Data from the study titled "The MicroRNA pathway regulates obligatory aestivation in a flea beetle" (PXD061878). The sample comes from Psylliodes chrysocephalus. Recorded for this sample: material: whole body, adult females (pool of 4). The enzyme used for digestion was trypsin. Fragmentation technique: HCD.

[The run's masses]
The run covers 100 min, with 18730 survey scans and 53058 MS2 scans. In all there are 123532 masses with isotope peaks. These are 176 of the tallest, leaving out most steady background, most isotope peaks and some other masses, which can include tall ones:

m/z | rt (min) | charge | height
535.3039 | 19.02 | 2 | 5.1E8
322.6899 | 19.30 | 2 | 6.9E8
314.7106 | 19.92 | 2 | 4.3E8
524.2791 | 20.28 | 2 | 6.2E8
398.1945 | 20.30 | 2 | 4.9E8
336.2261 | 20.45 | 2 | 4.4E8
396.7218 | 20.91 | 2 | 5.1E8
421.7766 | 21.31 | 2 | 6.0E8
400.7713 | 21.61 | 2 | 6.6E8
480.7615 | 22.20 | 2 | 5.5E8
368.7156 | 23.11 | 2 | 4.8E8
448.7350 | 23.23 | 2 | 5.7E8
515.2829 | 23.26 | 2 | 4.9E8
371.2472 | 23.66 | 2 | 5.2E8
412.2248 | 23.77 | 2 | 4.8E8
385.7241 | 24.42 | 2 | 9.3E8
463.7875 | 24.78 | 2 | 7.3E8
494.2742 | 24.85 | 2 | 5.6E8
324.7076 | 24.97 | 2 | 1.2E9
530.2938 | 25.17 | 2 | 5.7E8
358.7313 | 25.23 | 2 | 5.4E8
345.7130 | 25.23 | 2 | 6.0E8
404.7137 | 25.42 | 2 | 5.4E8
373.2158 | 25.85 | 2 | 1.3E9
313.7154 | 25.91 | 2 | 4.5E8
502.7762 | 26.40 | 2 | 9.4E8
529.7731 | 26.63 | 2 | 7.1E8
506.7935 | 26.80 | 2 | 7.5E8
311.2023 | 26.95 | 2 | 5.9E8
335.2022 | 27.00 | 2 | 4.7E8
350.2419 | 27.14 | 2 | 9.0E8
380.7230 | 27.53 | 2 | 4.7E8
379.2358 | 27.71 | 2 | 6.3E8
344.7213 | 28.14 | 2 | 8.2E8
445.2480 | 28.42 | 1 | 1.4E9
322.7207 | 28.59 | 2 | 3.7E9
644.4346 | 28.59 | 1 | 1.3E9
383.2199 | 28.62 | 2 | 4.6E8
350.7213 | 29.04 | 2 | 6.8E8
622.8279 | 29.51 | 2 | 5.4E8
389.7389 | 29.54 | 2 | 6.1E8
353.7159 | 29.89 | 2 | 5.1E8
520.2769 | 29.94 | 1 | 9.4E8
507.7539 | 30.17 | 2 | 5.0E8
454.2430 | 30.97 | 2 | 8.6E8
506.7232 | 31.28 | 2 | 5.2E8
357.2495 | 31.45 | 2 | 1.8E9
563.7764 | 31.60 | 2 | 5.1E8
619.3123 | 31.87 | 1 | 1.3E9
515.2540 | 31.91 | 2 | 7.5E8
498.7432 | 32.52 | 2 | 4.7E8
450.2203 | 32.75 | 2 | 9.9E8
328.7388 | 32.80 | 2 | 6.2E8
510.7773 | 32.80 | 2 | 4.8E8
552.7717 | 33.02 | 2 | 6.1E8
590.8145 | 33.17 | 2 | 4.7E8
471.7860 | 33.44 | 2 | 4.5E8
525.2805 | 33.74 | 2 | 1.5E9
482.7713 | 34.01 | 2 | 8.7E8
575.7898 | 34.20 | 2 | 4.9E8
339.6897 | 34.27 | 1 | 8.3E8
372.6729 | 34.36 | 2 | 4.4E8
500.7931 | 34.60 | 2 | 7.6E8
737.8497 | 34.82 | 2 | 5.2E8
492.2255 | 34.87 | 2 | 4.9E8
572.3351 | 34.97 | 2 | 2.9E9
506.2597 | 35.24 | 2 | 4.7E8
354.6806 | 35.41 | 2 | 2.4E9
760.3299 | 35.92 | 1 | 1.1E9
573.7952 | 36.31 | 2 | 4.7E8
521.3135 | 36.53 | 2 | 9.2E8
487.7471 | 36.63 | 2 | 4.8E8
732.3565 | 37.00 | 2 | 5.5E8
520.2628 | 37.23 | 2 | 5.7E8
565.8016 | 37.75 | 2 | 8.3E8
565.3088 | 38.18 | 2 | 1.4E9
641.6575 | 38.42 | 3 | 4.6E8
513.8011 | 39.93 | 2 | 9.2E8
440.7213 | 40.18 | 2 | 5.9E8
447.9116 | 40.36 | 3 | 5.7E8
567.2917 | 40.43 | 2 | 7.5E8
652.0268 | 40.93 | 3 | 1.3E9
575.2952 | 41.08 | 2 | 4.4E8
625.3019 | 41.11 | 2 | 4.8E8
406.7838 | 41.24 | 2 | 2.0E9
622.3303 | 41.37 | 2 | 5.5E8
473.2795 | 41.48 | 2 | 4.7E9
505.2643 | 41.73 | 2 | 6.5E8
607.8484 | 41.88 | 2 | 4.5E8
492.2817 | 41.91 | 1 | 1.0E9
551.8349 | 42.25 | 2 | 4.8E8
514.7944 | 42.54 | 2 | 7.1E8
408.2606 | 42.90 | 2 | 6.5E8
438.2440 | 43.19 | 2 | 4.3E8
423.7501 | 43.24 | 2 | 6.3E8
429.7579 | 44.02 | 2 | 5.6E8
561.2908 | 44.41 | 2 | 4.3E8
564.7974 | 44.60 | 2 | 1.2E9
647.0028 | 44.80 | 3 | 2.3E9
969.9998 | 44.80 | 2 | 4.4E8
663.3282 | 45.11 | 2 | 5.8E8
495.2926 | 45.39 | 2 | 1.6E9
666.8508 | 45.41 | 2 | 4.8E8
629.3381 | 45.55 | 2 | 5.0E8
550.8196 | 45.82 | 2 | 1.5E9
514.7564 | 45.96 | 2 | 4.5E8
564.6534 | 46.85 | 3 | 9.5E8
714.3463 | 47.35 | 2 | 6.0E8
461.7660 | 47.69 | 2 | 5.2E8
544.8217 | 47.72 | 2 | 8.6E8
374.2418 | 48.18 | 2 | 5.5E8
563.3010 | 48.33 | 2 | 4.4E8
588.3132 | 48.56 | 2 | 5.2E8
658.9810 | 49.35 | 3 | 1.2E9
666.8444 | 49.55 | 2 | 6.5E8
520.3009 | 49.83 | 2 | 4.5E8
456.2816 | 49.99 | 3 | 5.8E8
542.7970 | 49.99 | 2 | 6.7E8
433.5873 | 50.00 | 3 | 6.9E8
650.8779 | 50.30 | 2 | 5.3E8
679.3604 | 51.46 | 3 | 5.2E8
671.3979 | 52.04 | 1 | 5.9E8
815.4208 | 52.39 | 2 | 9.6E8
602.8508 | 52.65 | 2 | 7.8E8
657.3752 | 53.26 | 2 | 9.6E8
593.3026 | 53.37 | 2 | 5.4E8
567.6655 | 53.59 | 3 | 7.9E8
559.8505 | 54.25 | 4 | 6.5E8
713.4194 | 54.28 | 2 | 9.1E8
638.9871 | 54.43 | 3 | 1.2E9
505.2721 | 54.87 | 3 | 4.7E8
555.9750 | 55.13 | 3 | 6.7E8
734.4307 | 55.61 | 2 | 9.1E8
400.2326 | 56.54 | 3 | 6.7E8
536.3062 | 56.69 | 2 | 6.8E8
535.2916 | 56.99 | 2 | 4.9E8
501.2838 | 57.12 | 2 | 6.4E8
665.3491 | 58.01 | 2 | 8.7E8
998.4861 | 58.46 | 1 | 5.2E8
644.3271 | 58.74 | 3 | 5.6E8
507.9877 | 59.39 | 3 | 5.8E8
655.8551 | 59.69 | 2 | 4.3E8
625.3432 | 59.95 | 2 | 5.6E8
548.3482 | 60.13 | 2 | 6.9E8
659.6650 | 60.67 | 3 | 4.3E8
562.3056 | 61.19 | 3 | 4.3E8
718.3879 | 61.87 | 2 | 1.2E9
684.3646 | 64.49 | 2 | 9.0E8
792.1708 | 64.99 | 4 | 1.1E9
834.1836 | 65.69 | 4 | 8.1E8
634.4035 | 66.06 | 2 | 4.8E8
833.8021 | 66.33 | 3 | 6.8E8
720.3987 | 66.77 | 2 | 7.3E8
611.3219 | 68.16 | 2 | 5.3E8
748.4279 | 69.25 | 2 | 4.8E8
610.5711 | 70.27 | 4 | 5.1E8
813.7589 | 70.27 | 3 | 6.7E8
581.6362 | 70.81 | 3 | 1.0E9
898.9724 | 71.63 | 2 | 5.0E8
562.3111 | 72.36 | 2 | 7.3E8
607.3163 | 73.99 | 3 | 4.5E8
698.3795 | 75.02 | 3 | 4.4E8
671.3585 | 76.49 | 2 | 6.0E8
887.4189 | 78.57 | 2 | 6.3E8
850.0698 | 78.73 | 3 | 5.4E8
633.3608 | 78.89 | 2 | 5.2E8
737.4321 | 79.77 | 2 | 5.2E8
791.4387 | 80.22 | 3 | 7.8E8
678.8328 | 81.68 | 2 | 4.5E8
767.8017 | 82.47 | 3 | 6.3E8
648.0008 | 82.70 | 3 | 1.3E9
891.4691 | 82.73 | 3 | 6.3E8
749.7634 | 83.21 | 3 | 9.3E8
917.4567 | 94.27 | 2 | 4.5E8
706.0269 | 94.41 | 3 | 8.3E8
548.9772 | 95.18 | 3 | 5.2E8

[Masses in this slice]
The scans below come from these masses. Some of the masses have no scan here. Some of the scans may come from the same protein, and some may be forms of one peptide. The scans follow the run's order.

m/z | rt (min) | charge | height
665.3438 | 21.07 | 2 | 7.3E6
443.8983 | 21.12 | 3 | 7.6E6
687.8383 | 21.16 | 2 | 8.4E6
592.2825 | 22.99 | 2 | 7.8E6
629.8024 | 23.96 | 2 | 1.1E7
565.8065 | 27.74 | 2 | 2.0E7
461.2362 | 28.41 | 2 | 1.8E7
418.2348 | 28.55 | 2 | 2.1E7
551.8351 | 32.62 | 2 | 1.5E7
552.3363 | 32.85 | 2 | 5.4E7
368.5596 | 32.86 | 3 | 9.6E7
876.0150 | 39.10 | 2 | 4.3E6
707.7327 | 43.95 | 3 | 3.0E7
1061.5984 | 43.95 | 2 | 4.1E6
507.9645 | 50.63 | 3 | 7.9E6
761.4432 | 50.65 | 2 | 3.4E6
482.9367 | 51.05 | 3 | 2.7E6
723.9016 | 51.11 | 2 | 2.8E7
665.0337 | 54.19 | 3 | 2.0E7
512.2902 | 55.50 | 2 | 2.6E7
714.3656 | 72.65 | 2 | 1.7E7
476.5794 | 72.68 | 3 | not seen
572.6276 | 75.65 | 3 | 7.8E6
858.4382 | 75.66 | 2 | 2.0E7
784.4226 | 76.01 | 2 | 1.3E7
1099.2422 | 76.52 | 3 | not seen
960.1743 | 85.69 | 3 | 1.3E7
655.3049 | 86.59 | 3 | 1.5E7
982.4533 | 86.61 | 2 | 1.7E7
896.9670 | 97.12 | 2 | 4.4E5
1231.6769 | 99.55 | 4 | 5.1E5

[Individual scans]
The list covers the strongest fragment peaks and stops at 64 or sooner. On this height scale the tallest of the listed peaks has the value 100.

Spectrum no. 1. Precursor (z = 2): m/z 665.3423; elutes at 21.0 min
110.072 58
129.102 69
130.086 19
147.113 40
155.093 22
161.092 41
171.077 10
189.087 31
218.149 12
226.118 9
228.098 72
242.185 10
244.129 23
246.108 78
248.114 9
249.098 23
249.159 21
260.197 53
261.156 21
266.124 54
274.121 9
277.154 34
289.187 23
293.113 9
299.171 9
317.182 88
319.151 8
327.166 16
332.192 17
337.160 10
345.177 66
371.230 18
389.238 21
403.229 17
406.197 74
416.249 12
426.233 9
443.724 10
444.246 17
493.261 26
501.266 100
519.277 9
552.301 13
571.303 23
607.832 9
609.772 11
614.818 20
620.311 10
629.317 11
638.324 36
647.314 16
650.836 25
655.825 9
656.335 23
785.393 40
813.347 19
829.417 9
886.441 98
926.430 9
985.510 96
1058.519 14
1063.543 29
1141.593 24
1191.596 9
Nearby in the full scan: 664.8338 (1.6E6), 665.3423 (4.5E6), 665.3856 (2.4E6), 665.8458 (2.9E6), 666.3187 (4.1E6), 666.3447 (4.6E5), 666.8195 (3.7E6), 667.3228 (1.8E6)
ID: TSGVVTFHPDAAK (confident, 99%)
Protein: Inter-alpha-trypsin inhibitor heavy chain H4-like (PSYICH_LOCUS13579, A0A9P0D302)
Peak annotations: Imm-H (110.07); y1-H2O (129.10); y1-NH3 (130.09); y1 (147.11); a2 (161.09); b2-H2O (171.08); b2 (189.09); y2 (218.15); int. SGV-H2O (226.12); b3-H2O (228.10); int. SGV (244.13); b3 (246.11); y3 (289.19); a4 (317.18); b4-H2O (327.17); b4 (345.18); a5 (416.25); b5-H2O (426.23); y8(2+) (443.72); b5 (444.25); y9(2+) (493.26); y5 (501.27); y11(2+) (571.30); y12(2+) (614.82); y6-H2O (620.31); y6 (638.32); p-H2O(2+) (656.34); y7 (785.39); b8 (829.42); y8 (886.44); y9 (985.51); y11 (1141.59)

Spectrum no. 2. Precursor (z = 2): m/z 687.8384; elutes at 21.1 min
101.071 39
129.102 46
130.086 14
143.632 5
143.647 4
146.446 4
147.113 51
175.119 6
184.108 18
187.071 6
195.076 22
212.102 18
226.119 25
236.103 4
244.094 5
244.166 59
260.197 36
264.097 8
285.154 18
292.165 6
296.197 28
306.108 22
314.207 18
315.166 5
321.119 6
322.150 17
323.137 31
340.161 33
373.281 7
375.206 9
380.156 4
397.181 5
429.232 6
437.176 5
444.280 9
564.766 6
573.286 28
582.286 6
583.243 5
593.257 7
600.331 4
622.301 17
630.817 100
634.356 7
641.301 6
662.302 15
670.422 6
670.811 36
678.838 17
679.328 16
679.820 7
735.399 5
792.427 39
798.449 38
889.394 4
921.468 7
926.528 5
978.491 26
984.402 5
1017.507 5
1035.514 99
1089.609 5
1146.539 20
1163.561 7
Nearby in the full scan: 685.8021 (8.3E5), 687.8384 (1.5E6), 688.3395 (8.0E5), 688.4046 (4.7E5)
ID: NPQGGEGTC(cam)TLIK (confident, 99%)
Protein: Inter-alpha-trypsin inhibitor heavy chain H4-like (PSYICH_LOCUS13579, A0A9P0D302)
Peak annotations: Imm-Q (101.07); y1-H2O (129.10); y1-NH3 (130.09); y1 (147.11); a2 (184.11); int. GE (187.07); b2-NH3 (195.08); b2 (212.10); int. PQ (226.12); int. GGE (244.09); y2 (260.20); b3-H2O (322.15); b3-NH3 (323.14); b3 (340.16); y3 (373.28); b4-NH3 (380.16); b4 (397.18); b5-NH3 (437.18); y11-H2O(2+) (573.29); y11(2+) (582.29); b6 (583.24); y12-NH3(2+) (622.30); y12(2+) (630.82); y5 (634.36); p-H2O(2+) (678.84); p-NH3(2+) (679.33); y6 (735.40); y7 (792.43); y8 (921.47); y9 (978.49); y10-H2O (1017.51); y10 (1035.51); y11-NH3 (1146.54); y11 (1163.56)

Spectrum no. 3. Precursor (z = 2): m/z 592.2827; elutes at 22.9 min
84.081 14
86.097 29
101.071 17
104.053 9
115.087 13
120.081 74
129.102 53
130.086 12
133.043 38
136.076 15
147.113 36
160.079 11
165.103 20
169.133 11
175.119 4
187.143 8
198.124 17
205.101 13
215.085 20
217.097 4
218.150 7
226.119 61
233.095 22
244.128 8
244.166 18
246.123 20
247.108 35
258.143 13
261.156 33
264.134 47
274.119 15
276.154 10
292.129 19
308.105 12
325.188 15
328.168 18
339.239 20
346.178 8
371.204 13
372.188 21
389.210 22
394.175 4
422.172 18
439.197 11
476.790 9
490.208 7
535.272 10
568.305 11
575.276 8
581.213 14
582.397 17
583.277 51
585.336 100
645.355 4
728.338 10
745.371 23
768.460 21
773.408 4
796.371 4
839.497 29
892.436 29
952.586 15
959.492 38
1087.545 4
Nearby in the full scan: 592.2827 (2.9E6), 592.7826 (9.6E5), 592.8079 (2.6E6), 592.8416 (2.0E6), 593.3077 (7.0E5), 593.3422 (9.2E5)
ID: QYFC(cam)PVQNK (confident, 99%)
Protein: Inter-alpha-trypsin inhibitor heavy chain H4-like (PSYICH_LOCUS13579, A0A9P0D302)
Peak annotations: Imm-K-NH3 (84.08); a1 (101.07); Imm-F (120.08); y1-H2O (129.10); y1-NH3 (130.09); Imm-C(cam) (133.04); Imm-Y (136.08); y1 (147.11); y2-NH3 (244.13); y2 (261.16); a2 (264.13); b2-H2O (274.12); b2 (292.13); int. FC(cam) (308.11); int. PVQ (325.19); y3-H2O (371.20); y3-NH3 (372.19); y3 (389.21); b3-NH3 (422.17); b3 (439.20); y5-NH3 (568.31); b4-H2O (581.21); p-H2O(2+) (583.28); y5 (585.34); y6-NH3 (728.34); y6 (745.37); y7 (892.44)

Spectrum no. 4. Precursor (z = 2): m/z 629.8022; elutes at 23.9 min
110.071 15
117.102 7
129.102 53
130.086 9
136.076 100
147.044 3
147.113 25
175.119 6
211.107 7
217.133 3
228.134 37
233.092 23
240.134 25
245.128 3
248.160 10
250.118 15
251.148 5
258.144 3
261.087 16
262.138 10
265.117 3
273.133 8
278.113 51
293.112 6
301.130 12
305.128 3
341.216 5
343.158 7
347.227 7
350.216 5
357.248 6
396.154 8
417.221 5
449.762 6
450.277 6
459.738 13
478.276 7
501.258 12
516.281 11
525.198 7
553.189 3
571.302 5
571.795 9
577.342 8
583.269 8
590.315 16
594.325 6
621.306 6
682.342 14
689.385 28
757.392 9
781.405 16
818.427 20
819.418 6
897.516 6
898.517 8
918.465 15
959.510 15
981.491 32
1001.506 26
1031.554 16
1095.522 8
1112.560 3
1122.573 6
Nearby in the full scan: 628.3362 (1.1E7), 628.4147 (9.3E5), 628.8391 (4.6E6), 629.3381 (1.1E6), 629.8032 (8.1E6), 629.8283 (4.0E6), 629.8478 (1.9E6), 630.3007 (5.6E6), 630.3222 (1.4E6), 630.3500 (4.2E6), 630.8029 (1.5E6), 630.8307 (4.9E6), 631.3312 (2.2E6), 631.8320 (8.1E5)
ID: YNYEVNEVTK (confident, 99%)
Protein: Inter-alpha-trypsin inhibitor heavy chain H4-like (PSYICH_LOCUS13579, A0A9P0D302)
Peak annotations: y1-H2O (129.10); y1-NH3 (130.09); Imm-Y (136.08); y1 (147.11); y2 (248.16); a2 (250.12); b2-NH3 (261.09); b2 (278.11); int. EVN (343.16); y3 (347.23); b4-NH3 (553.19); y5 (590.32); y6 (689.39); y7 (818.43); y8 (981.49); y9 (1095.52)

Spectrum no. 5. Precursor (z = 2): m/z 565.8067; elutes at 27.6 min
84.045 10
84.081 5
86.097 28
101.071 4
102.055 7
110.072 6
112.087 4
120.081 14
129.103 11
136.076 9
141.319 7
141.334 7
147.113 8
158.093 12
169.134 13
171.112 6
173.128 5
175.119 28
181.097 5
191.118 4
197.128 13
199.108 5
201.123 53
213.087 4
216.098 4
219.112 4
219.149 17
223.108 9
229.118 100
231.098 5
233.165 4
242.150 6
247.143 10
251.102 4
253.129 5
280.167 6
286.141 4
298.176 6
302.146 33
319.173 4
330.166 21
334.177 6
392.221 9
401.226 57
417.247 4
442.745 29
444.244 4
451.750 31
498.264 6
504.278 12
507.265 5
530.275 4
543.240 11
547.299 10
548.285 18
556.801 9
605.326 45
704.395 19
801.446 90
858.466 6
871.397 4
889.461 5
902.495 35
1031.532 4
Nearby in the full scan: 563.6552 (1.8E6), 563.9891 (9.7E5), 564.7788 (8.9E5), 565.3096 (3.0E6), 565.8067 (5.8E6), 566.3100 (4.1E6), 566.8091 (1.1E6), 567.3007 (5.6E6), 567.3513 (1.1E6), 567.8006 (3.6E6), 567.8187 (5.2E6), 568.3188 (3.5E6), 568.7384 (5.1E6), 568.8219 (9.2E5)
ID: VETPVTSLER (confident, 99%)
Protein: Inter-alpha-trypsin inhibitor heavy chain H4-like (PSYICH_LOCUS13579, A0A9P0D302)
Peak annotations: Imm-E-H2O (84.05); Imm-L/I (86.10); Imm-E (102.06); Imm-R-NH3 (112.09); y1-NH3 (158.09); int. PV-CO (169.13); int. TP-CO (171.11); y1 (175.12); int. TP-H2O (181.10); int. PV (197.13); int. TP (199.11); a2 (201.12); int. ET-H2O (213.09); b2 (229.12); int. ET (231.10); int. TPV-H2O (280.17); int. TPV (298.18); b3 (330.17); y7-H2O(2+) (392.22); y7(2+) (401.23); y3 (417.25); y8-H2O(2+) (442.75); y8(2+) (451.75); y4 (504.28); y9-H2O(2+) (507.27); p-H2O(2+) (556.80); y5 (605.33); y6 (704.40); y7 (801.45); y8 (902.50); y9 (1031.53)

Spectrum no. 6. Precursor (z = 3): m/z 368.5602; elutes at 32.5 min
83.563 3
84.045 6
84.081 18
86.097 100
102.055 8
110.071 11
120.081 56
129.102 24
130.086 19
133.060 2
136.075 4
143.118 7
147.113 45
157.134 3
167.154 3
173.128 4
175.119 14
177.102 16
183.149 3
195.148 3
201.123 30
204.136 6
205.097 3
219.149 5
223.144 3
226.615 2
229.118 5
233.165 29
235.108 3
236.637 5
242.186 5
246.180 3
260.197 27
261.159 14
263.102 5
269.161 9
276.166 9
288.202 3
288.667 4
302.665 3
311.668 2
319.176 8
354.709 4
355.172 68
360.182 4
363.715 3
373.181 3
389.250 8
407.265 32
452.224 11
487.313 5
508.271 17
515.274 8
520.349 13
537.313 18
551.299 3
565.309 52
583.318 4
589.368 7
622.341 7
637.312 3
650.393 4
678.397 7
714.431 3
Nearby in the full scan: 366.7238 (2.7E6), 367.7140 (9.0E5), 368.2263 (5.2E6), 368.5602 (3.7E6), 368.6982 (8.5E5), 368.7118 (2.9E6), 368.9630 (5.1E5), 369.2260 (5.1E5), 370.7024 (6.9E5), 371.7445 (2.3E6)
ID: ESRPLLFIK selected as M+1 (confident, 99%)
Protein: Inter-alpha-trypsin inhibitor heavy chain H4-like (PSYICH_LOCUS13579, A0A9P0D302)
Peak annotations: Imm-E-H2O (84.05); Imm-K-NH3 (84.08); Imm-L/I (86.10); a1 (102.06); Imm-F (120.08); y1-H2O (129.10); y1-NH3 (130.09); y1 (147.11); y3(2+) (204.14); b4-H2O(2+) (226.62); int. LF-CO (233.17); y2-H2O (242.19); y2 (260.20); int. LF (261.16); b3-H2O (355.17); b3 (373.18); y3 (407.27); b4-H2O (452.22); y8(2+) (487.31); y4 (520.35); b5-H2O (565.31); b5 (583.32); b6-H2O (678.40)

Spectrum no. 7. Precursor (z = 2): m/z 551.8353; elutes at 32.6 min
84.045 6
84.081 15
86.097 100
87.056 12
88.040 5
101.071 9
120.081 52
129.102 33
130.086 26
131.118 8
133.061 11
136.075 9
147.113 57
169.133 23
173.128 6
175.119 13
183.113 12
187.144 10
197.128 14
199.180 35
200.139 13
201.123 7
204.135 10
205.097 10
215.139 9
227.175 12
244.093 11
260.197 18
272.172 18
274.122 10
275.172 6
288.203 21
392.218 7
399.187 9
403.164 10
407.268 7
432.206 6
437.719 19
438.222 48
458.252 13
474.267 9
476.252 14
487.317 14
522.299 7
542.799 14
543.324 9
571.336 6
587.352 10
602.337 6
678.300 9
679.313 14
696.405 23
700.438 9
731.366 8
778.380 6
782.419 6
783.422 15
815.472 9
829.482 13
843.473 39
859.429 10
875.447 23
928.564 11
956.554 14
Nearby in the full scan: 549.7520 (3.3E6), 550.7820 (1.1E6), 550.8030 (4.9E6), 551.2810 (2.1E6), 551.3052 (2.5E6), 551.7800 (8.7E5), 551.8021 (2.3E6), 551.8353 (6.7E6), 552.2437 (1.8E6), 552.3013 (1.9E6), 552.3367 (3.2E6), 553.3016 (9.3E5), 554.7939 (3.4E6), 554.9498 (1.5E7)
ID: ESRPLLFIK (fairly confident, 90%)
Protein: Inter-alpha-trypsin inhibitor heavy chain H4-like (PSYICH_LOCUS13579, A0A9P0D302)
Peak annotations: Imm-E-H2O (84.05); Imm-K-NH3 (84.08); Imm-L/I (86.10); Imm-F (120.08); y1-H2O (129.10); y1-NH3 (130.09); y1 (147.11); y2 (260.20); y3 (407.27); y8(2+) (487.32); p-NH3(2+) (543.32); b6 (696.41); b7 (843.47); a8 (928.56); b8 (956.55)

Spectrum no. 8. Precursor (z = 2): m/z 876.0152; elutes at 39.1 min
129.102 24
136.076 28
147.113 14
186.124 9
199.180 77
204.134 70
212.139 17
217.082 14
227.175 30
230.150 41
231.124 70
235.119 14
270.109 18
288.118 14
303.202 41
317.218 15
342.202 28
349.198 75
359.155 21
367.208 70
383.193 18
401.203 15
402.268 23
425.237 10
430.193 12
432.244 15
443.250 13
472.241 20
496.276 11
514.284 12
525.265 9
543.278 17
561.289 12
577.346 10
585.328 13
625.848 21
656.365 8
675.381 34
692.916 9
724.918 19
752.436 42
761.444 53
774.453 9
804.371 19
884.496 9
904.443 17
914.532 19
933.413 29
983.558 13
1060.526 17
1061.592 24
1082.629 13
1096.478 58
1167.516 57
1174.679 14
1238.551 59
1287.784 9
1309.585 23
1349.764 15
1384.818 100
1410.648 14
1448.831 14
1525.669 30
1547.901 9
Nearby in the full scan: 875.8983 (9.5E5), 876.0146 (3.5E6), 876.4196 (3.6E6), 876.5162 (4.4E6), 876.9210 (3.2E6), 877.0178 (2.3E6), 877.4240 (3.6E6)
ID: TKHPILFGGGELVVVGK (confident, 99%)
Protein: Inter-alpha-trypsin inhibitor heavy chain H4-like (PSYICH_LOCUS13579, A0A9P0D302)
Peak annotations: y1-H2O (129.10); y1 (147.11); y2-H2O (186.12); y2 (204.13); b2-H2O (212.14); b2 (230.15); int. HP (235.12); y3 (303.20); b3-H2O (349.20); b3 (367.21); y4 (402.27); b10-NH3(2+) (496.28); b5 (577.35); b12(2+) (625.85); b13(2+) (675.38); y14(2+) (692.92); b14(2+) (724.92); y15-H2O(2+) (752.44); y15(2+) (761.44); b15(2+) (774.45); y10 (914.53); y11 (1061.59); y12 (1174.68); b13 (1349.76); y14 (1384.82); b14 (1448.83); b15 (1547.90)
Another precursor seems to contribute: LIDTAAAYENEEDIGK [z=2] - b2 (227.18); y3 (317.22); b3 (342.20); y4 (432.24); b4 (443.25); b5 (514.28); y5 (561.29); b6 (585.33); b7 (656.37); y7 (804.37); y8 (933.41); y9 (1096.48); y10 (1167.52); y11 (1238.55); y12 (1309.59); y14 (1525.67)

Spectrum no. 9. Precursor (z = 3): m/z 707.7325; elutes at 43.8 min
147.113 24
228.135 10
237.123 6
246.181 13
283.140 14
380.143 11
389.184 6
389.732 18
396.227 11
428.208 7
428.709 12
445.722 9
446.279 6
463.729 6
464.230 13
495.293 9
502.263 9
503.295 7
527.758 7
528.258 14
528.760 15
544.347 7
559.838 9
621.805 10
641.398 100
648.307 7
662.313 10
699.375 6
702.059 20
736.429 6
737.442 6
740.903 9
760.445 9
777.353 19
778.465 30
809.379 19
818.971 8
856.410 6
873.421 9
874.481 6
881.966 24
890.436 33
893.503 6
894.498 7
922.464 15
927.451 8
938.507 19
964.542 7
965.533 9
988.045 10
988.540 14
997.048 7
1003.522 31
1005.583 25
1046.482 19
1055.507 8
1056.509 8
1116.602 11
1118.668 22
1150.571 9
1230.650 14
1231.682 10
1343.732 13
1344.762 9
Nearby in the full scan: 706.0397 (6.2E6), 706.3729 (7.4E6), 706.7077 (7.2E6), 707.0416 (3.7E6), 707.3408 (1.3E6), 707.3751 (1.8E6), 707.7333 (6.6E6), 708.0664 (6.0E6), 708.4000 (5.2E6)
ID: KNNQYELILNIHPGQIVK (confident, 99%)
Protein: Inter-alpha-trypsin inhibitor heavy chain H4-like (PSYICH_LOCUS13579, A0A9P0D302)
Peak annotations: y1 (147.11); int. LN (228.14); y2 (246.18); int. PGQ (283.14); b6(2+) (389.18); y7(2+) (389.73); int. PGQI (396.23); b7(2+) (445.72); y8(2+) (446.28); int. PGQIV (495.29); b8(2+) (502.26); y9(2+) (503.30); y5 (544.35); y10(2+) (559.84); y6 (641.40); b5 (648.31); p-NH3(3+) (702.06); y13(2+) (737.44); b12(2+) (740.90); b6 (777.35); y14(2+) (818.97); b15(2+) (881.97); b7 (890.44); b16(2+) (938.51); b17(2+) (988.05); b17(2+) M+1 (988.54); y17(2+) (997.05); b8 (1003.52); y9 (1005.58); b9 (1116.60); y10 (1118.67); b10 (1230.65); b11 (1343.73)

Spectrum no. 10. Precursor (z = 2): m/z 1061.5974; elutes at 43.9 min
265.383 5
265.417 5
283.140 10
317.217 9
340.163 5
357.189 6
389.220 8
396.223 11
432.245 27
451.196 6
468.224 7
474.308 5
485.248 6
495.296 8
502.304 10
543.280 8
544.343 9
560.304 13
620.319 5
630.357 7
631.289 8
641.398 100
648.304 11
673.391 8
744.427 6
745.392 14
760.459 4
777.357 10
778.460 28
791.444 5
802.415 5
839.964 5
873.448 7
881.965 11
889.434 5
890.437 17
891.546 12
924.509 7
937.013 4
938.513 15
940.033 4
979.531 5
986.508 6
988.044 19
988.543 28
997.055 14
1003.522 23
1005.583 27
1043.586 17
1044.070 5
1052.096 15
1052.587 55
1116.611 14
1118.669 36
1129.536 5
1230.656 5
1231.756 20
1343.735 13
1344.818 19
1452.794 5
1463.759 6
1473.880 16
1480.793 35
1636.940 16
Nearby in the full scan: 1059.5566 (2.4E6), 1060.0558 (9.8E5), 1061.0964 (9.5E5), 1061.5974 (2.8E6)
ID: KNNQYELILNIHPGQIVK selected as M+1 (confident, 99%)
Protein: Inter-alpha-trypsin inhibitor heavy chain H4-like (PSYICH_LOCUS13579, A0A9P0D302)
Peak annotations: int. PGQ (283.14); b3-NH3 (340.16); b3 (357.19); int. PGQI (396.22); b4-NH3 (468.22); b4 (485.25); int. PGQIV (495.30); y5 (544.34); a5 (620.32); b5-NH3 (631.29); y6 (641.40); b5 (648.30); b6 (777.36); y7 (778.46); b15-NH3(2+) (873.45); b15(2+) (881.97); b7 (890.44); y8 (891.55); b16(2+) (938.51); y16(2+) (940.03); b17-NH3(2+) (979.53); b8-NH3 (986.51); b17(2+) (988.04); y9-NH3 (988.54); y17(2+) (997.06); b8 (1003.52); y9 (1005.58); p-H2O(2+) (1052.10); p-NH3(2+) (1052.59); b9 (1116.61); y10 (1118.67); b10 (1230.66); y11 (1231.76); b11 (1343.74); y12 (1344.82); a12 (1452.79); b12-NH3 (1463.76); y13 (1473.88); b12 (1480.79); y14 (1636.94)

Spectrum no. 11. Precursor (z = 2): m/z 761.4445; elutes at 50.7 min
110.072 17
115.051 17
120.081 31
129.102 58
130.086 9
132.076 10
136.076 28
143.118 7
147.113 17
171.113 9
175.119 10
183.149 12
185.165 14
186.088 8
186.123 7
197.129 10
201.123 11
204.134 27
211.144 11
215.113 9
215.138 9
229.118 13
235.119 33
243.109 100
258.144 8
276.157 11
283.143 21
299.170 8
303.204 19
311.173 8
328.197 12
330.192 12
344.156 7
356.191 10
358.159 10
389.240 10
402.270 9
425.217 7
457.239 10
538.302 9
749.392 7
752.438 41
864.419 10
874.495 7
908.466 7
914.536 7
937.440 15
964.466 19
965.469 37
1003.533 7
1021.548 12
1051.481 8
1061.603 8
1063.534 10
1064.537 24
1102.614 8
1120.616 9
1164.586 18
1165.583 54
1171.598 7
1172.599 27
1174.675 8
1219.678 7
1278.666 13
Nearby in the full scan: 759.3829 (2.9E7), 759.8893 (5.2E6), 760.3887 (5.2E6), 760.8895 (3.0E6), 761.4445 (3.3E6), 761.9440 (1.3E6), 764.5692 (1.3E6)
Against scan 8, the neutral mass is about 229.14 Da lighter. The peaks in common include scan 8's y1, y2, y3, y4, y10, y11 and y12. Moved by the same mass: scan 8's b13 to 1120.62 (b11 here), b14 to 1219.68 (b12 here).
ID: HPILFGGGELVVVGK (confident, 99%)
Protein: Inter-alpha-trypsin inhibitor heavy chain H4-like (PSYICH_LOCUS13579, A0A9P0D302)
Peak annotations: Imm-H (110.07); Imm-F (120.08); y1-H2O (129.10); y1-NH3 (130.09); y1 (147.11); y2-H2O (186.12); y2 (204.13); b2 (235.12); y3 (303.20); b3-H2O (330.19); y4 (402.27); p-H2O(2+) (752.44); b9 (908.47); y10 (914.54); b10-H2O (1003.53); b10 (1021.55); y11 (1061.60); b11-H2O (1102.61); b11 (1120.62); y12 (1174.68); b12 (1219.68)

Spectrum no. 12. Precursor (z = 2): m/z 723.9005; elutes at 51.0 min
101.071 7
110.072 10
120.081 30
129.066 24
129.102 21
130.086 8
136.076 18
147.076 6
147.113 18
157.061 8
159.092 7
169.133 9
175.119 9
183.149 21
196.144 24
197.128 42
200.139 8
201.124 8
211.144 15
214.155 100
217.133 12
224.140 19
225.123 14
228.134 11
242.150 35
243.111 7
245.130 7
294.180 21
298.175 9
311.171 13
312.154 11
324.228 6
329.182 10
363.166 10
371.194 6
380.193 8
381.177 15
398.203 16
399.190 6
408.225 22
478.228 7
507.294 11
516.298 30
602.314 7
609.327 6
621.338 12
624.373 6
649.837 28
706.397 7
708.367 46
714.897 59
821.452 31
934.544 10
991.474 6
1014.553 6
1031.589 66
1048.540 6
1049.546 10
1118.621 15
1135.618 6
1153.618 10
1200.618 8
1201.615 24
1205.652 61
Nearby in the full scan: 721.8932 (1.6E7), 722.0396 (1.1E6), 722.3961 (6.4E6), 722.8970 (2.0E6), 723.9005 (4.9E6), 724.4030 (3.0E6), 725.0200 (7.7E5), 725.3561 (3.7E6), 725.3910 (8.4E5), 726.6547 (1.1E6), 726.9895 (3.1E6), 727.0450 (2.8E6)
ID: QISSPLLSNVNFK (confident, 99%)
Protein: Inter-alpha-trypsin inhibitor heavy chain H4-like (PSYICH_LOCUS13579, A0A9P0D302)
Peak annotations: a1 (101.07); Imm-F (120.08); y1-H2O (129.10); y1-NH3 (130.09); y1 (147.11); int. PL-CO (183.15); int. IS (201.12); int. PL (211.14); a2 (214.16); b2-H2O (224.14); b2-NH3 (225.12); b2 (242.15); y2 (294.18); int. SPL (298.18); b3-H2O (311.17); b3-NH3 (312.15); int. PLL (324.23); b3 (329.18); b4-H2O (398.20); b4-NH3 (399.19); y3 (408.23); y4 (507.29); y9(2+) (516.30); b6-NH3 (609.33); y5 (621.34); int. PLLSNV (624.37); y6 (708.37); p-H2O(2+) (714.90); y7 (821.45); y8 (934.54); y9-NH3 (1014.55); y9 (1031.59); y10 (1118.62); b11-H2O (1135.62); b11 (1153.62); y11 (1205.65)

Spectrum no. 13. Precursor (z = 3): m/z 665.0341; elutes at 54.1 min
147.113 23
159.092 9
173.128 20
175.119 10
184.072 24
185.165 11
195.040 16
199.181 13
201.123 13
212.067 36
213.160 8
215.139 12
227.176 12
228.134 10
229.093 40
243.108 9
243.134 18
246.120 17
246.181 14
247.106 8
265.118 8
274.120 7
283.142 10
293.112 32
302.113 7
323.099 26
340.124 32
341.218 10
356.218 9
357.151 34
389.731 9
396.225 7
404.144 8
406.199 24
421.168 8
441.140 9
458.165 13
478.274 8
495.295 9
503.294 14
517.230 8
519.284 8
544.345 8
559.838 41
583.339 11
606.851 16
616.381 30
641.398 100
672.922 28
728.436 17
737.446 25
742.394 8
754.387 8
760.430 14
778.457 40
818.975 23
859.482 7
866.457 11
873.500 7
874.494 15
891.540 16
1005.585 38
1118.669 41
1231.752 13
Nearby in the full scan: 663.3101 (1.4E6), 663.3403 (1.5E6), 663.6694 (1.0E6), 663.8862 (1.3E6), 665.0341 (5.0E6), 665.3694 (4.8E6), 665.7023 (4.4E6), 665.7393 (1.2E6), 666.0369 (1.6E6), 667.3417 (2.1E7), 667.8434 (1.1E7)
Compared with scan 9, this peptide measures about 128.10 Da lighter. Shared peaks include that scan's y6, y7(2+), y9, y9(2+), y10, y10(2+), y13(2+) and y14(2+).
ID: NNQYELILNIHPGQIVK (confident, 99%)
Protein: Inter-alpha-trypsin inhibitor heavy chain H4-like (PSYICH_LOCUS13579, A0A9P0D302)
Peak annotations: y1 (147.11); int. IV-CO (185.17); int. LI-CO (199.18); b2-NH3 (212.07); int. IV (213.16); int. EL-CO (215.14); int. LI (227.18); int. LN (228.13); b2 (229.09); int. NQ (243.11); int. EL (243.13); y2 (246.18); int. YE-CO (265.12); int. PGQ (283.14); int. YE (293.11); b3-NH3 (340.12); int. ILN (341.22); int. ELI (356.22); b3 (357.15); y7(2+) (389.73); int. PGQI (396.23); int. YEL (406.20); int. LNIH (478.27); int. PGQIV (495.30); y9(2+) (503.29); int. YELI (519.28); y5 (544.35); y10(2+) (559.84); y11(2+) (616.38); y6 (641.40); y12(2+) (672.92); y13-H2O(2+) (728.44); y13(2+) (737.45); y7 (778.46); y14(2+) (818.98); y15-NH3(2+) (874.49); y8 (891.54); y9 (1005.59); y10 (1118.67); y11 (1231.75)

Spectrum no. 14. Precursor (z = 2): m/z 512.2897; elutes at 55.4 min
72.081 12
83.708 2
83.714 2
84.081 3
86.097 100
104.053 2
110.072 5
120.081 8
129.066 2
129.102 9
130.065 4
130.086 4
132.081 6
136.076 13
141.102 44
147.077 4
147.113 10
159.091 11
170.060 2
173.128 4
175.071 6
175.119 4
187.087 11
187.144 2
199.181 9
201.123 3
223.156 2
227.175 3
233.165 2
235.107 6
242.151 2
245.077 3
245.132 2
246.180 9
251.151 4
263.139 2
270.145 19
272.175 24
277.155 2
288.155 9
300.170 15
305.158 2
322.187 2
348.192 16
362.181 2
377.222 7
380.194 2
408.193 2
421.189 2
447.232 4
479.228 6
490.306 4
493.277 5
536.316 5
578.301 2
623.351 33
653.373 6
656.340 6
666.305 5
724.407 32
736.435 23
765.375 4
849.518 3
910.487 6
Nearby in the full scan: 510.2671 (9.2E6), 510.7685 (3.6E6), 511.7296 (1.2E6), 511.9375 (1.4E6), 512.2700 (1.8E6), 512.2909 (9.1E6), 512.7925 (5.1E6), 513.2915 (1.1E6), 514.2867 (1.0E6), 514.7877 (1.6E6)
ID: LWAYLMVK (confident, 99%)
Protein: Inter-alpha-trypsin inhibitor heavy chain H4-like (PSYICH_LOCUS13579, A0A9P0D302)
Peak annotations: Imm-V (72.08); Imm-K-NH3 (84.08); Imm-L/I (86.10); Imm-M (104.05); y1-H2O (129.10); y1-NH3 (130.09); Imm-Y (136.08); y1 (147.11); Imm-W (159.09); int. AY (235.11); int. LM (245.13); y2 (246.18); a2 (272.18); int. YL (277.16); b2 (300.17); int. AYL (348.19); y3 (377.22); int. YLM (408.19); int. WAY (421.19); y7-NH3(2+) (447.23); y4 (490.31); y5 (653.37); y6 (724.41); y7 (910.49)

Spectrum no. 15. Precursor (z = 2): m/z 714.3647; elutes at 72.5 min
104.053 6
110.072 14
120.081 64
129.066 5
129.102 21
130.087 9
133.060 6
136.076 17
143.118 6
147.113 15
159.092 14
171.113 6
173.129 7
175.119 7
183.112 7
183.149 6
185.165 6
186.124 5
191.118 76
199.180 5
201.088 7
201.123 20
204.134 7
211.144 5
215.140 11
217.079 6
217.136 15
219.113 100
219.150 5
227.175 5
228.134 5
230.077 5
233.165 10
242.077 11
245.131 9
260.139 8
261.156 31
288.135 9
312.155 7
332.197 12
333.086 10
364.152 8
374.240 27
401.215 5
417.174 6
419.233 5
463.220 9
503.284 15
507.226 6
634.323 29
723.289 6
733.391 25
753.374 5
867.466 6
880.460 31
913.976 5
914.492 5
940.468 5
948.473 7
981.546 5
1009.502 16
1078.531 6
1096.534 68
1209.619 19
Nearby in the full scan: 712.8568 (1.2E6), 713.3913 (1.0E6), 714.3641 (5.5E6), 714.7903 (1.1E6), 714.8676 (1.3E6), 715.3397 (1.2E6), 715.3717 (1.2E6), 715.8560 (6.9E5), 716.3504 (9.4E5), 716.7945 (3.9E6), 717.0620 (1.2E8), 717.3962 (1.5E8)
ID: AFISEFVMEIGGK (confident, 99%)
Protein: Inter-alpha-trypsin inhibitor heavy chain H4-like (PSYICH_LOCUS13579, A0A9P0D302)
Peak annotations: Imm-M (104.05); Imm-F (120.08); y1-H2O (129.10); y1-NH3 (130.09); int. IG-CO (143.12); y1 (147.11); int. IG (171.11); int. IS-CO (173.13); int. IS-H2O (183.11); y2-H2O (186.12); a2 (191.12); int. IS (201.12); y2 (204.13); b2 (219.11); int. IGG (228.13); y3 (261.16); b3 (332.20); int. SEF (364.15); y4 (374.24); b4-H2O (401.22); b4 (419.23); int. SEFV (463.22); y5 (503.28); int. EFVM (507.23); y6 (634.32); y7 (733.39); y8 (880.46); y9 (1009.50); y10-H2O (1078.53); y10 (1096.53); y11 (1209.62)

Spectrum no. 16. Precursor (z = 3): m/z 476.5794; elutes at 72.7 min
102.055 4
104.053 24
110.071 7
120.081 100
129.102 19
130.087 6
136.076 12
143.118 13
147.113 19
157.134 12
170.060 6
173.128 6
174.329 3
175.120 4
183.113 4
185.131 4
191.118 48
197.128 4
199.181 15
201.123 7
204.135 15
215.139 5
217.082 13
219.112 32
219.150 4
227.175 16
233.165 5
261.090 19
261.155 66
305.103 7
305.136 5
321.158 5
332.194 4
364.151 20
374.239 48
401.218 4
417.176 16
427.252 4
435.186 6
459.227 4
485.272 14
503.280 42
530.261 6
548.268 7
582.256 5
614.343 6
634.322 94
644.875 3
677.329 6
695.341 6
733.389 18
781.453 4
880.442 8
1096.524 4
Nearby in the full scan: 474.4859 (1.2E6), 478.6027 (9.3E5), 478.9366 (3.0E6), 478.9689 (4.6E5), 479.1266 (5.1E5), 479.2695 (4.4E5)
The same neutral mass as scan 15, at another charge and at about the same time. Recurring here: scan 15's y1, y2, y3, y4, y5, y6, y7 and y10.
ID: AFISEFVMEIGGK (confident, 99%)
Protein: Inter-alpha-trypsin inhibitor heavy chain H4-like (PSYICH_LOCUS13579, A0A9P0D302)
Peak annotations: Imm-E (102.06); Imm-M (104.05); Imm-F (120.08); y1-H2O (129.10); y1-NH3 (130.09); y1 (147.11); int. IS-CO (173.13); int. IS-H2O (183.11); a2 (191.12); int. IS (201.12); y2 (204.14); int. SE (217.08); b2 (219.11); int. ME (261.09); y3 (261.16); b3 (332.19); int. SEF (364.15); y4 (374.24); b4-H2O (401.22); y5-H2O (485.27); y5 (503.28); b5-H2O (530.26); b5 (548.27); y6 (634.32); b6-H2O (677.33); b6 (695.34); y7 (733.39); y10 (1096.52)

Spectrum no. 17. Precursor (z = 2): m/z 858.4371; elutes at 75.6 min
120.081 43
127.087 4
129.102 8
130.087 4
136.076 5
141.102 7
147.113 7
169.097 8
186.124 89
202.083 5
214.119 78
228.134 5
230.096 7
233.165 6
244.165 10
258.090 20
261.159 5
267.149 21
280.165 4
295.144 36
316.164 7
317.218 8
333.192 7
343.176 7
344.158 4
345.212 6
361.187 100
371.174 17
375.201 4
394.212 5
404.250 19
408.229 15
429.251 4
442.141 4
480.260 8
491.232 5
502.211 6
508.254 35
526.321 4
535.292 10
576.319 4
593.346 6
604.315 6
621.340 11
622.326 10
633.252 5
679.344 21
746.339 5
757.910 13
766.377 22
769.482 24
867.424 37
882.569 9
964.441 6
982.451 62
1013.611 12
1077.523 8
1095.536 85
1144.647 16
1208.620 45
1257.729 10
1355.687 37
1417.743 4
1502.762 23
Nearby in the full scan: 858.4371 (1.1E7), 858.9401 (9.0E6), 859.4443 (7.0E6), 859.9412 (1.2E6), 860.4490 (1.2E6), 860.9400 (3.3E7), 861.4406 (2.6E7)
ID: NVFFILDTSGSMSGLK (confident, 99%)
Protein: Inter-alpha-trypsin inhibitor heavy chain H4-like (PSYICH_LOCUS13579, A0A9P0D302)
Peak annotations: Imm-F (120.08); y1-H2O (129.10); y1-NH3 (130.09); y1 (147.11); a2 (186.12); b2 (214.12); int. FI-CO (233.17); int. FI (261.16); int. FF-CO (267.15); int. FF (295.14); y3 (317.22); a3 (333.19); b3-H2O (343.18); b3-NH3 (344.16); b3 (361.19); int. VFF (394.21); y4 (404.25); int. FFI (408.23); a4 (480.26); b4-NH3 (491.23); b4 (508.25); y5 (535.29); a5 (593.35); b5-NH3 (604.32); b5 (621.34); y6 (622.33); y7 (679.34); y8 (766.38); y9 (867.42); y10-H2O (964.44); y10 (982.45); b10-NH3 (1077.52); y11 (1095.54); y12 (1208.62); y13 (1355.69); y14 (1502.76)
Another precursor seems to contribute: SNPC(cam)LMMIPTLLTPK [z=2] - b2 (202.08); y2 (244.17); y3 (345.21); y7 (769.48); y8 (882.57); y9 (1013.61); y10 (1144.65); y11 (1257.73)

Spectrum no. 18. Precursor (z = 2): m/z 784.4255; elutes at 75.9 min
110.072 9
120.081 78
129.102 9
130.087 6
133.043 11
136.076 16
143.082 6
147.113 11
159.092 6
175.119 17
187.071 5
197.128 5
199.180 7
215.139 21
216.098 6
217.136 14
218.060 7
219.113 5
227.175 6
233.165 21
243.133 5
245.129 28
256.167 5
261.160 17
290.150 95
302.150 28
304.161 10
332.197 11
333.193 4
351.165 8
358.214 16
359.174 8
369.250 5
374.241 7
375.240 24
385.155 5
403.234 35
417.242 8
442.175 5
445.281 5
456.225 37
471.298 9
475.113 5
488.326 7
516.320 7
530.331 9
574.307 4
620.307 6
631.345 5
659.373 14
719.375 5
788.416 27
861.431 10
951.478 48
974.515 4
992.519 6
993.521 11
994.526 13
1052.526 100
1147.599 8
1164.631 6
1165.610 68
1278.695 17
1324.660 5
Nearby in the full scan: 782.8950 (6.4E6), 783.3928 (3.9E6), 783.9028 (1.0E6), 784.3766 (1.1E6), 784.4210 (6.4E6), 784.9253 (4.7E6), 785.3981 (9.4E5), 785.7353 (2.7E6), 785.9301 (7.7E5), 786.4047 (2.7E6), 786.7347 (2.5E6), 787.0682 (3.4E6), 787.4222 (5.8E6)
ID: AAFLLTYEELLER (confident, 99%)
Protein: Inter-alpha-trypsin inhibitor heavy chain H4-like (PSYICH_LOCUS13579, A0A9P0D302)
Peak annotations: Imm-F (120.08); Imm-Y (136.08); b2 (143.08); y1 (175.12); int. LT-H2O (197.13); int. LL-CO (199.18); int. LT (215.14); int. AF (219.11); int. LL (227.18); int. FL-CO (233.17); int. EL (243.13); int. FL (261.16); b3 (290.15); y2 (304.16); int. AFL (332.20); int. FLL (374.24); a4 (375.24); b4 (403.23); y3 (417.24); int. AFLL (445.28); a5 (488.33); b5 (516.32); y4 (530.33); y9-H2O(2+) (574.31); y5 (659.37); y6 (788.42); y7 (951.48); y8 (1052.53); y9-H2O (1147.60); y9 (1165.61); y10 (1278.70)

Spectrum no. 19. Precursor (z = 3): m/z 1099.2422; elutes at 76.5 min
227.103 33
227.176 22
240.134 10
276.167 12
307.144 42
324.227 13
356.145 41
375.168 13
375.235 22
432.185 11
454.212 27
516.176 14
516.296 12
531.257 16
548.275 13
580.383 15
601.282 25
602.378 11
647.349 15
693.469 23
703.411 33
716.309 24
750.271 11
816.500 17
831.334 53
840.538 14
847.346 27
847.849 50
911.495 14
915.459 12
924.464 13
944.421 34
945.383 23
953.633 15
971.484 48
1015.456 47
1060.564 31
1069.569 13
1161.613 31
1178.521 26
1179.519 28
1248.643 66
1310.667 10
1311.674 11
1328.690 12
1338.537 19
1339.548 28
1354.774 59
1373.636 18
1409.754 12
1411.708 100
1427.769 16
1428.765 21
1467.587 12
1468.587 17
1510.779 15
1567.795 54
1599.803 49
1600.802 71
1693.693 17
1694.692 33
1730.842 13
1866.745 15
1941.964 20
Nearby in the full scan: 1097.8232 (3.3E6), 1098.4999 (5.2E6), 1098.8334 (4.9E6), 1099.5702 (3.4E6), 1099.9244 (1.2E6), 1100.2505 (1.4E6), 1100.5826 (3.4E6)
ID: KQPIIIFLTDGQPNYGVYSTDEITNIVTR (confident, 99%)
Protein: Inter-alpha-trypsin inhibitor heavy chain H4-like (PSYICH_LOCUS13579, A0A9P0D302)
Peak annotations: b2-NH3 (240.13); y2 (276.17); int. PII (324.23); int. PNY (375.17); y3 (375.24); int. PNYGV (531.26); b5 (580.38); b6 (693.47); y6 (703.41); y7 (816.50); b7 (840.54); y17(2+) (971.48); y9 (1060.56); y10 (1161.61); y11 (1248.64); b12 (1354.77); y12 (1411.71); y13 (1510.78); y14 (1567.80); y17 (1941.96)

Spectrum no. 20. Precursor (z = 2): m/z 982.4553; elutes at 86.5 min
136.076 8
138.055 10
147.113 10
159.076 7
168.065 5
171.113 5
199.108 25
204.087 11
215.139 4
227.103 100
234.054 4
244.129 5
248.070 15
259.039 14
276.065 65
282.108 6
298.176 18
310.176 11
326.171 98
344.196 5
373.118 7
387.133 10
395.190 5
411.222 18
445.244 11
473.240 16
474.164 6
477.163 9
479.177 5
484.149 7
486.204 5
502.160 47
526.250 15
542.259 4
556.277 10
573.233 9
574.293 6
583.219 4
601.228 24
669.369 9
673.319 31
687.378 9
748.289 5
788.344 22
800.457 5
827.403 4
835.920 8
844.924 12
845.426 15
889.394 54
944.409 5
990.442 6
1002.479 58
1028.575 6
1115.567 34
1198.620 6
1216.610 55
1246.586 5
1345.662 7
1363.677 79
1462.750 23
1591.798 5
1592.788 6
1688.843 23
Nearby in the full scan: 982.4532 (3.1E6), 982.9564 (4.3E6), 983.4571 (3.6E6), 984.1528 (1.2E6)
ID: DC(cam)PEVFTLLTDFDTYK (confident, 99%)
Protein: Inter-alpha-trypsin inhibitor heavy chain H4-like (PSYICH_LOCUS13579, A0A9P0D302)
Peak annotations: Imm-Y (136.08); y1 (147.11); int. PE-CO (199.11); int. TL (215.14); int. PE (227.10); a2 (248.07); b2 (276.07); y2 (310.18); int. PEV (326.17); b3 (373.12); int. C(cam)PE (387.13); y3 (411.22); int. PEVF (473.24); a4 (474.16); int. TDFD (479.18); b4-H2O (484.15); int. C(cam)PEV (486.20); b4 (502.16); y4 (526.25); a5 (573.23); b5-H2O (583.22); b5 (601.23); y5 (673.32); y6 (788.34); y14-H2O(2+) (835.92); y14(2+) (844.92); y14(2+) M+1 (845.43); y7 (889.39); b8-H2O (944.41); y8 (1002.48); y9 (1115.57); y10 (1216.61); y11-H2O (1345.66); y11 (1363.68); y12 (1462.75); y13 (1591.80); y13 M+1 (1592.79); y14 (1688.84)

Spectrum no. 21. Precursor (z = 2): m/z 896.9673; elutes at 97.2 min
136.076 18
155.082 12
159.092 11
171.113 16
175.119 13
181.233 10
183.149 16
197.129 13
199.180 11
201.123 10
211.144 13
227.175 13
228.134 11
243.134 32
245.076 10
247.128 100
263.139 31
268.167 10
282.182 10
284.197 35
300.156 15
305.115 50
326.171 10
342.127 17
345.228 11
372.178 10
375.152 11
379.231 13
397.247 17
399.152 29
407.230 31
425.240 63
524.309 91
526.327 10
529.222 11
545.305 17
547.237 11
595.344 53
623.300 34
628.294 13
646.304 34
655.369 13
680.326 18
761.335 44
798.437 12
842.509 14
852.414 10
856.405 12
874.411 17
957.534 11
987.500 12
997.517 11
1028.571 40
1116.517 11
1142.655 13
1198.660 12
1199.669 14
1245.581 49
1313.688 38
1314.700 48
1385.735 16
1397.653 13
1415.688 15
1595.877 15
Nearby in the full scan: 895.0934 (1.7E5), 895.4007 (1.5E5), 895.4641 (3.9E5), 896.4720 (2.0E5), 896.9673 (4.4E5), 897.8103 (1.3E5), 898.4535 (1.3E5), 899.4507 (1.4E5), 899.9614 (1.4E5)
ID: unidentified

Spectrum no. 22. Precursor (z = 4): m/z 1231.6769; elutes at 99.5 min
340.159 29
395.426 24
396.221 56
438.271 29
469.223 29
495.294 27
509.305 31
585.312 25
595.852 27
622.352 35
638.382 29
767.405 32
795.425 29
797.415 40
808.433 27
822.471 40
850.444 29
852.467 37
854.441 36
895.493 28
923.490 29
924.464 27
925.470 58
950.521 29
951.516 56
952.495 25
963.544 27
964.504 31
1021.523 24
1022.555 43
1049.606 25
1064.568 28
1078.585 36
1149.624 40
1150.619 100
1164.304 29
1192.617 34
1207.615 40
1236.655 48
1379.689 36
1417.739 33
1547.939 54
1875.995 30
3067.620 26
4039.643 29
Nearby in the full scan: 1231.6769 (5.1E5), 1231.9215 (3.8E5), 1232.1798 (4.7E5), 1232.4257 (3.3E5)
ID: no reliable match

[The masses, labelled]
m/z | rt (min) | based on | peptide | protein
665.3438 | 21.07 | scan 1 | TSGVVTFHPDAAK | Inter-alpha-trypsin inhibitor heavy chain H4-like (A0A9P0D302)
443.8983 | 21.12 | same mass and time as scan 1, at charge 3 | TSGVVTFHPDAAK | Inter-alpha-trypsin inhibitor heavy chain H4-like (A0A9P0D302)
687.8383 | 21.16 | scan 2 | NPQGGEGTC(cam)TLIK | Inter-alpha-trypsin inhibitor heavy chain H4-like (A0A9P0D302)
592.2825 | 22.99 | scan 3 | QYFC(cam)PVQNK | Inter-alpha-trypsin inhibitor heavy chain H4-like (A0A9P0D302)
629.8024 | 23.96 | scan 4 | YNYEVNEVTK | Inter-alpha-trypsin inhibitor heavy chain H4-like (A0A9P0D302)
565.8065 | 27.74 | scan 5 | VETPVTSLER | Inter-alpha-trypsin inhibitor heavy chain H4-like (A0A9P0D302)
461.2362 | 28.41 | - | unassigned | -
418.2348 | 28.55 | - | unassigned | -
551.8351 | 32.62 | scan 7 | ESRPLLFIK | Inter-alpha-trypsin inhibitor heavy chain H4-like (A0A9P0D302)
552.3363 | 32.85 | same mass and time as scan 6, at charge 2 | ESRPLLFIK selected as M+1 | Inter-alpha-trypsin inhibitor heavy chain H4-like (A0A9P0D302)
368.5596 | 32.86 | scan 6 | ESRPLLFIK selected as M+1 | Inter-alpha-trypsin inhibitor heavy chain H4-like (A0A9P0D302)
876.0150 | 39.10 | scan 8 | TKHPILFGGGELVVVGK | Inter-alpha-trypsin inhibitor heavy chain H4-like (A0A9P0D302)
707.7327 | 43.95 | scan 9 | KNNQYELILNIHPGQIVK | Inter-alpha-trypsin inhibitor heavy chain H4-like (A0A9P0D302)
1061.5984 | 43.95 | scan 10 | KNNQYELILNIHPGQIVK selected as M+1 | Inter-alpha-trypsin inhibitor heavy chain H4-like (A0A9P0D302)
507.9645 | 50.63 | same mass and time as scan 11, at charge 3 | HPILFGGGELVVVGK | Inter-alpha-trypsin inhibitor heavy chain H4-like (A0A9P0D302)
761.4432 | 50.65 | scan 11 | HPILFGGGELVVVGK | Inter-alpha-trypsin inhibitor heavy chain H4-like (A0A9P0D302)
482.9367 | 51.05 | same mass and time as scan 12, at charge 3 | QISSPLLSNVNFK | Inter-alpha-trypsin inhibitor heavy chain H4-like (A0A9P0D302)
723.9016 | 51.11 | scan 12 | QISSPLLSNVNFK | Inter-alpha-trypsin inhibitor heavy chain H4-like (A0A9P0D302)
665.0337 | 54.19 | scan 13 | NNQYELILNIHPGQIVK | Inter-alpha-trypsin inhibitor heavy chain H4-like (A0A9P0D302)
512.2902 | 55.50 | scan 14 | LWAYLMVK | Inter-alpha-trypsin inhibitor heavy chain H4-like (A0A9P0D302)
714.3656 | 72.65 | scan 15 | AFISEFVMEIGGK | Inter-alpha-trypsin inhibitor heavy chain H4-like (A0A9P0D302)
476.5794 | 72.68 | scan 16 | AFISEFVMEIGGK | Inter-alpha-trypsin inhibitor heavy chain H4-like (A0A9P0D302)
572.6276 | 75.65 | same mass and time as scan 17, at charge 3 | NVFFILDTSGSMSGLK | Inter-alpha-trypsin inhibitor heavy chain H4-like (A0A9P0D302)
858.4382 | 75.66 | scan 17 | NVFFILDTSGSMSGLK | Inter-alpha-trypsin inhibitor heavy chain H4-like (A0A9P0D302)
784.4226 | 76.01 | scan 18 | AAFLLTYEELLER | Inter-alpha-trypsin inhibitor heavy chain H4-like (A0A9P0D302)
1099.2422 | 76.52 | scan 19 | KQPIIIFLTDGQPNYGVYSTDEITNIVTR | Inter-alpha-trypsin inhibitor heavy chain H4-like (A0A9P0D302)
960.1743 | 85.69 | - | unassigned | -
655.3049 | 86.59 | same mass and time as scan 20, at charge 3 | DC(cam)PEVFTLLTDFDTYK | Inter-alpha-trypsin inhibitor heavy chain H4-like (A0A9P0D302)
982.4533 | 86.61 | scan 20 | DC(cam)PEVFTLLTDFDTYK | Inter-alpha-trypsin inhibitor heavy chain H4-like (A0A9P0D302)
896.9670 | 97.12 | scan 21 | unassigned | -
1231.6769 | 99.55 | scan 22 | unassigned | -

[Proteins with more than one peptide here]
- Scans 1, 2, 3, 4, 5, 6, 7, 8, 9, 10, 11, 12, 13, 14, 15, 16, 17, 18, 19 and 20: 17 peptides of Inter-alpha-trypsin inhibitor heavy chain H4-like (PSYICH_LOCUS13579, A0A9P0D302). These scans cover residues 89-101, 152-182, 192-200, 229-241, 298-313, 427-455, 509-548, 579-596 and 798-835 of its 847 residues.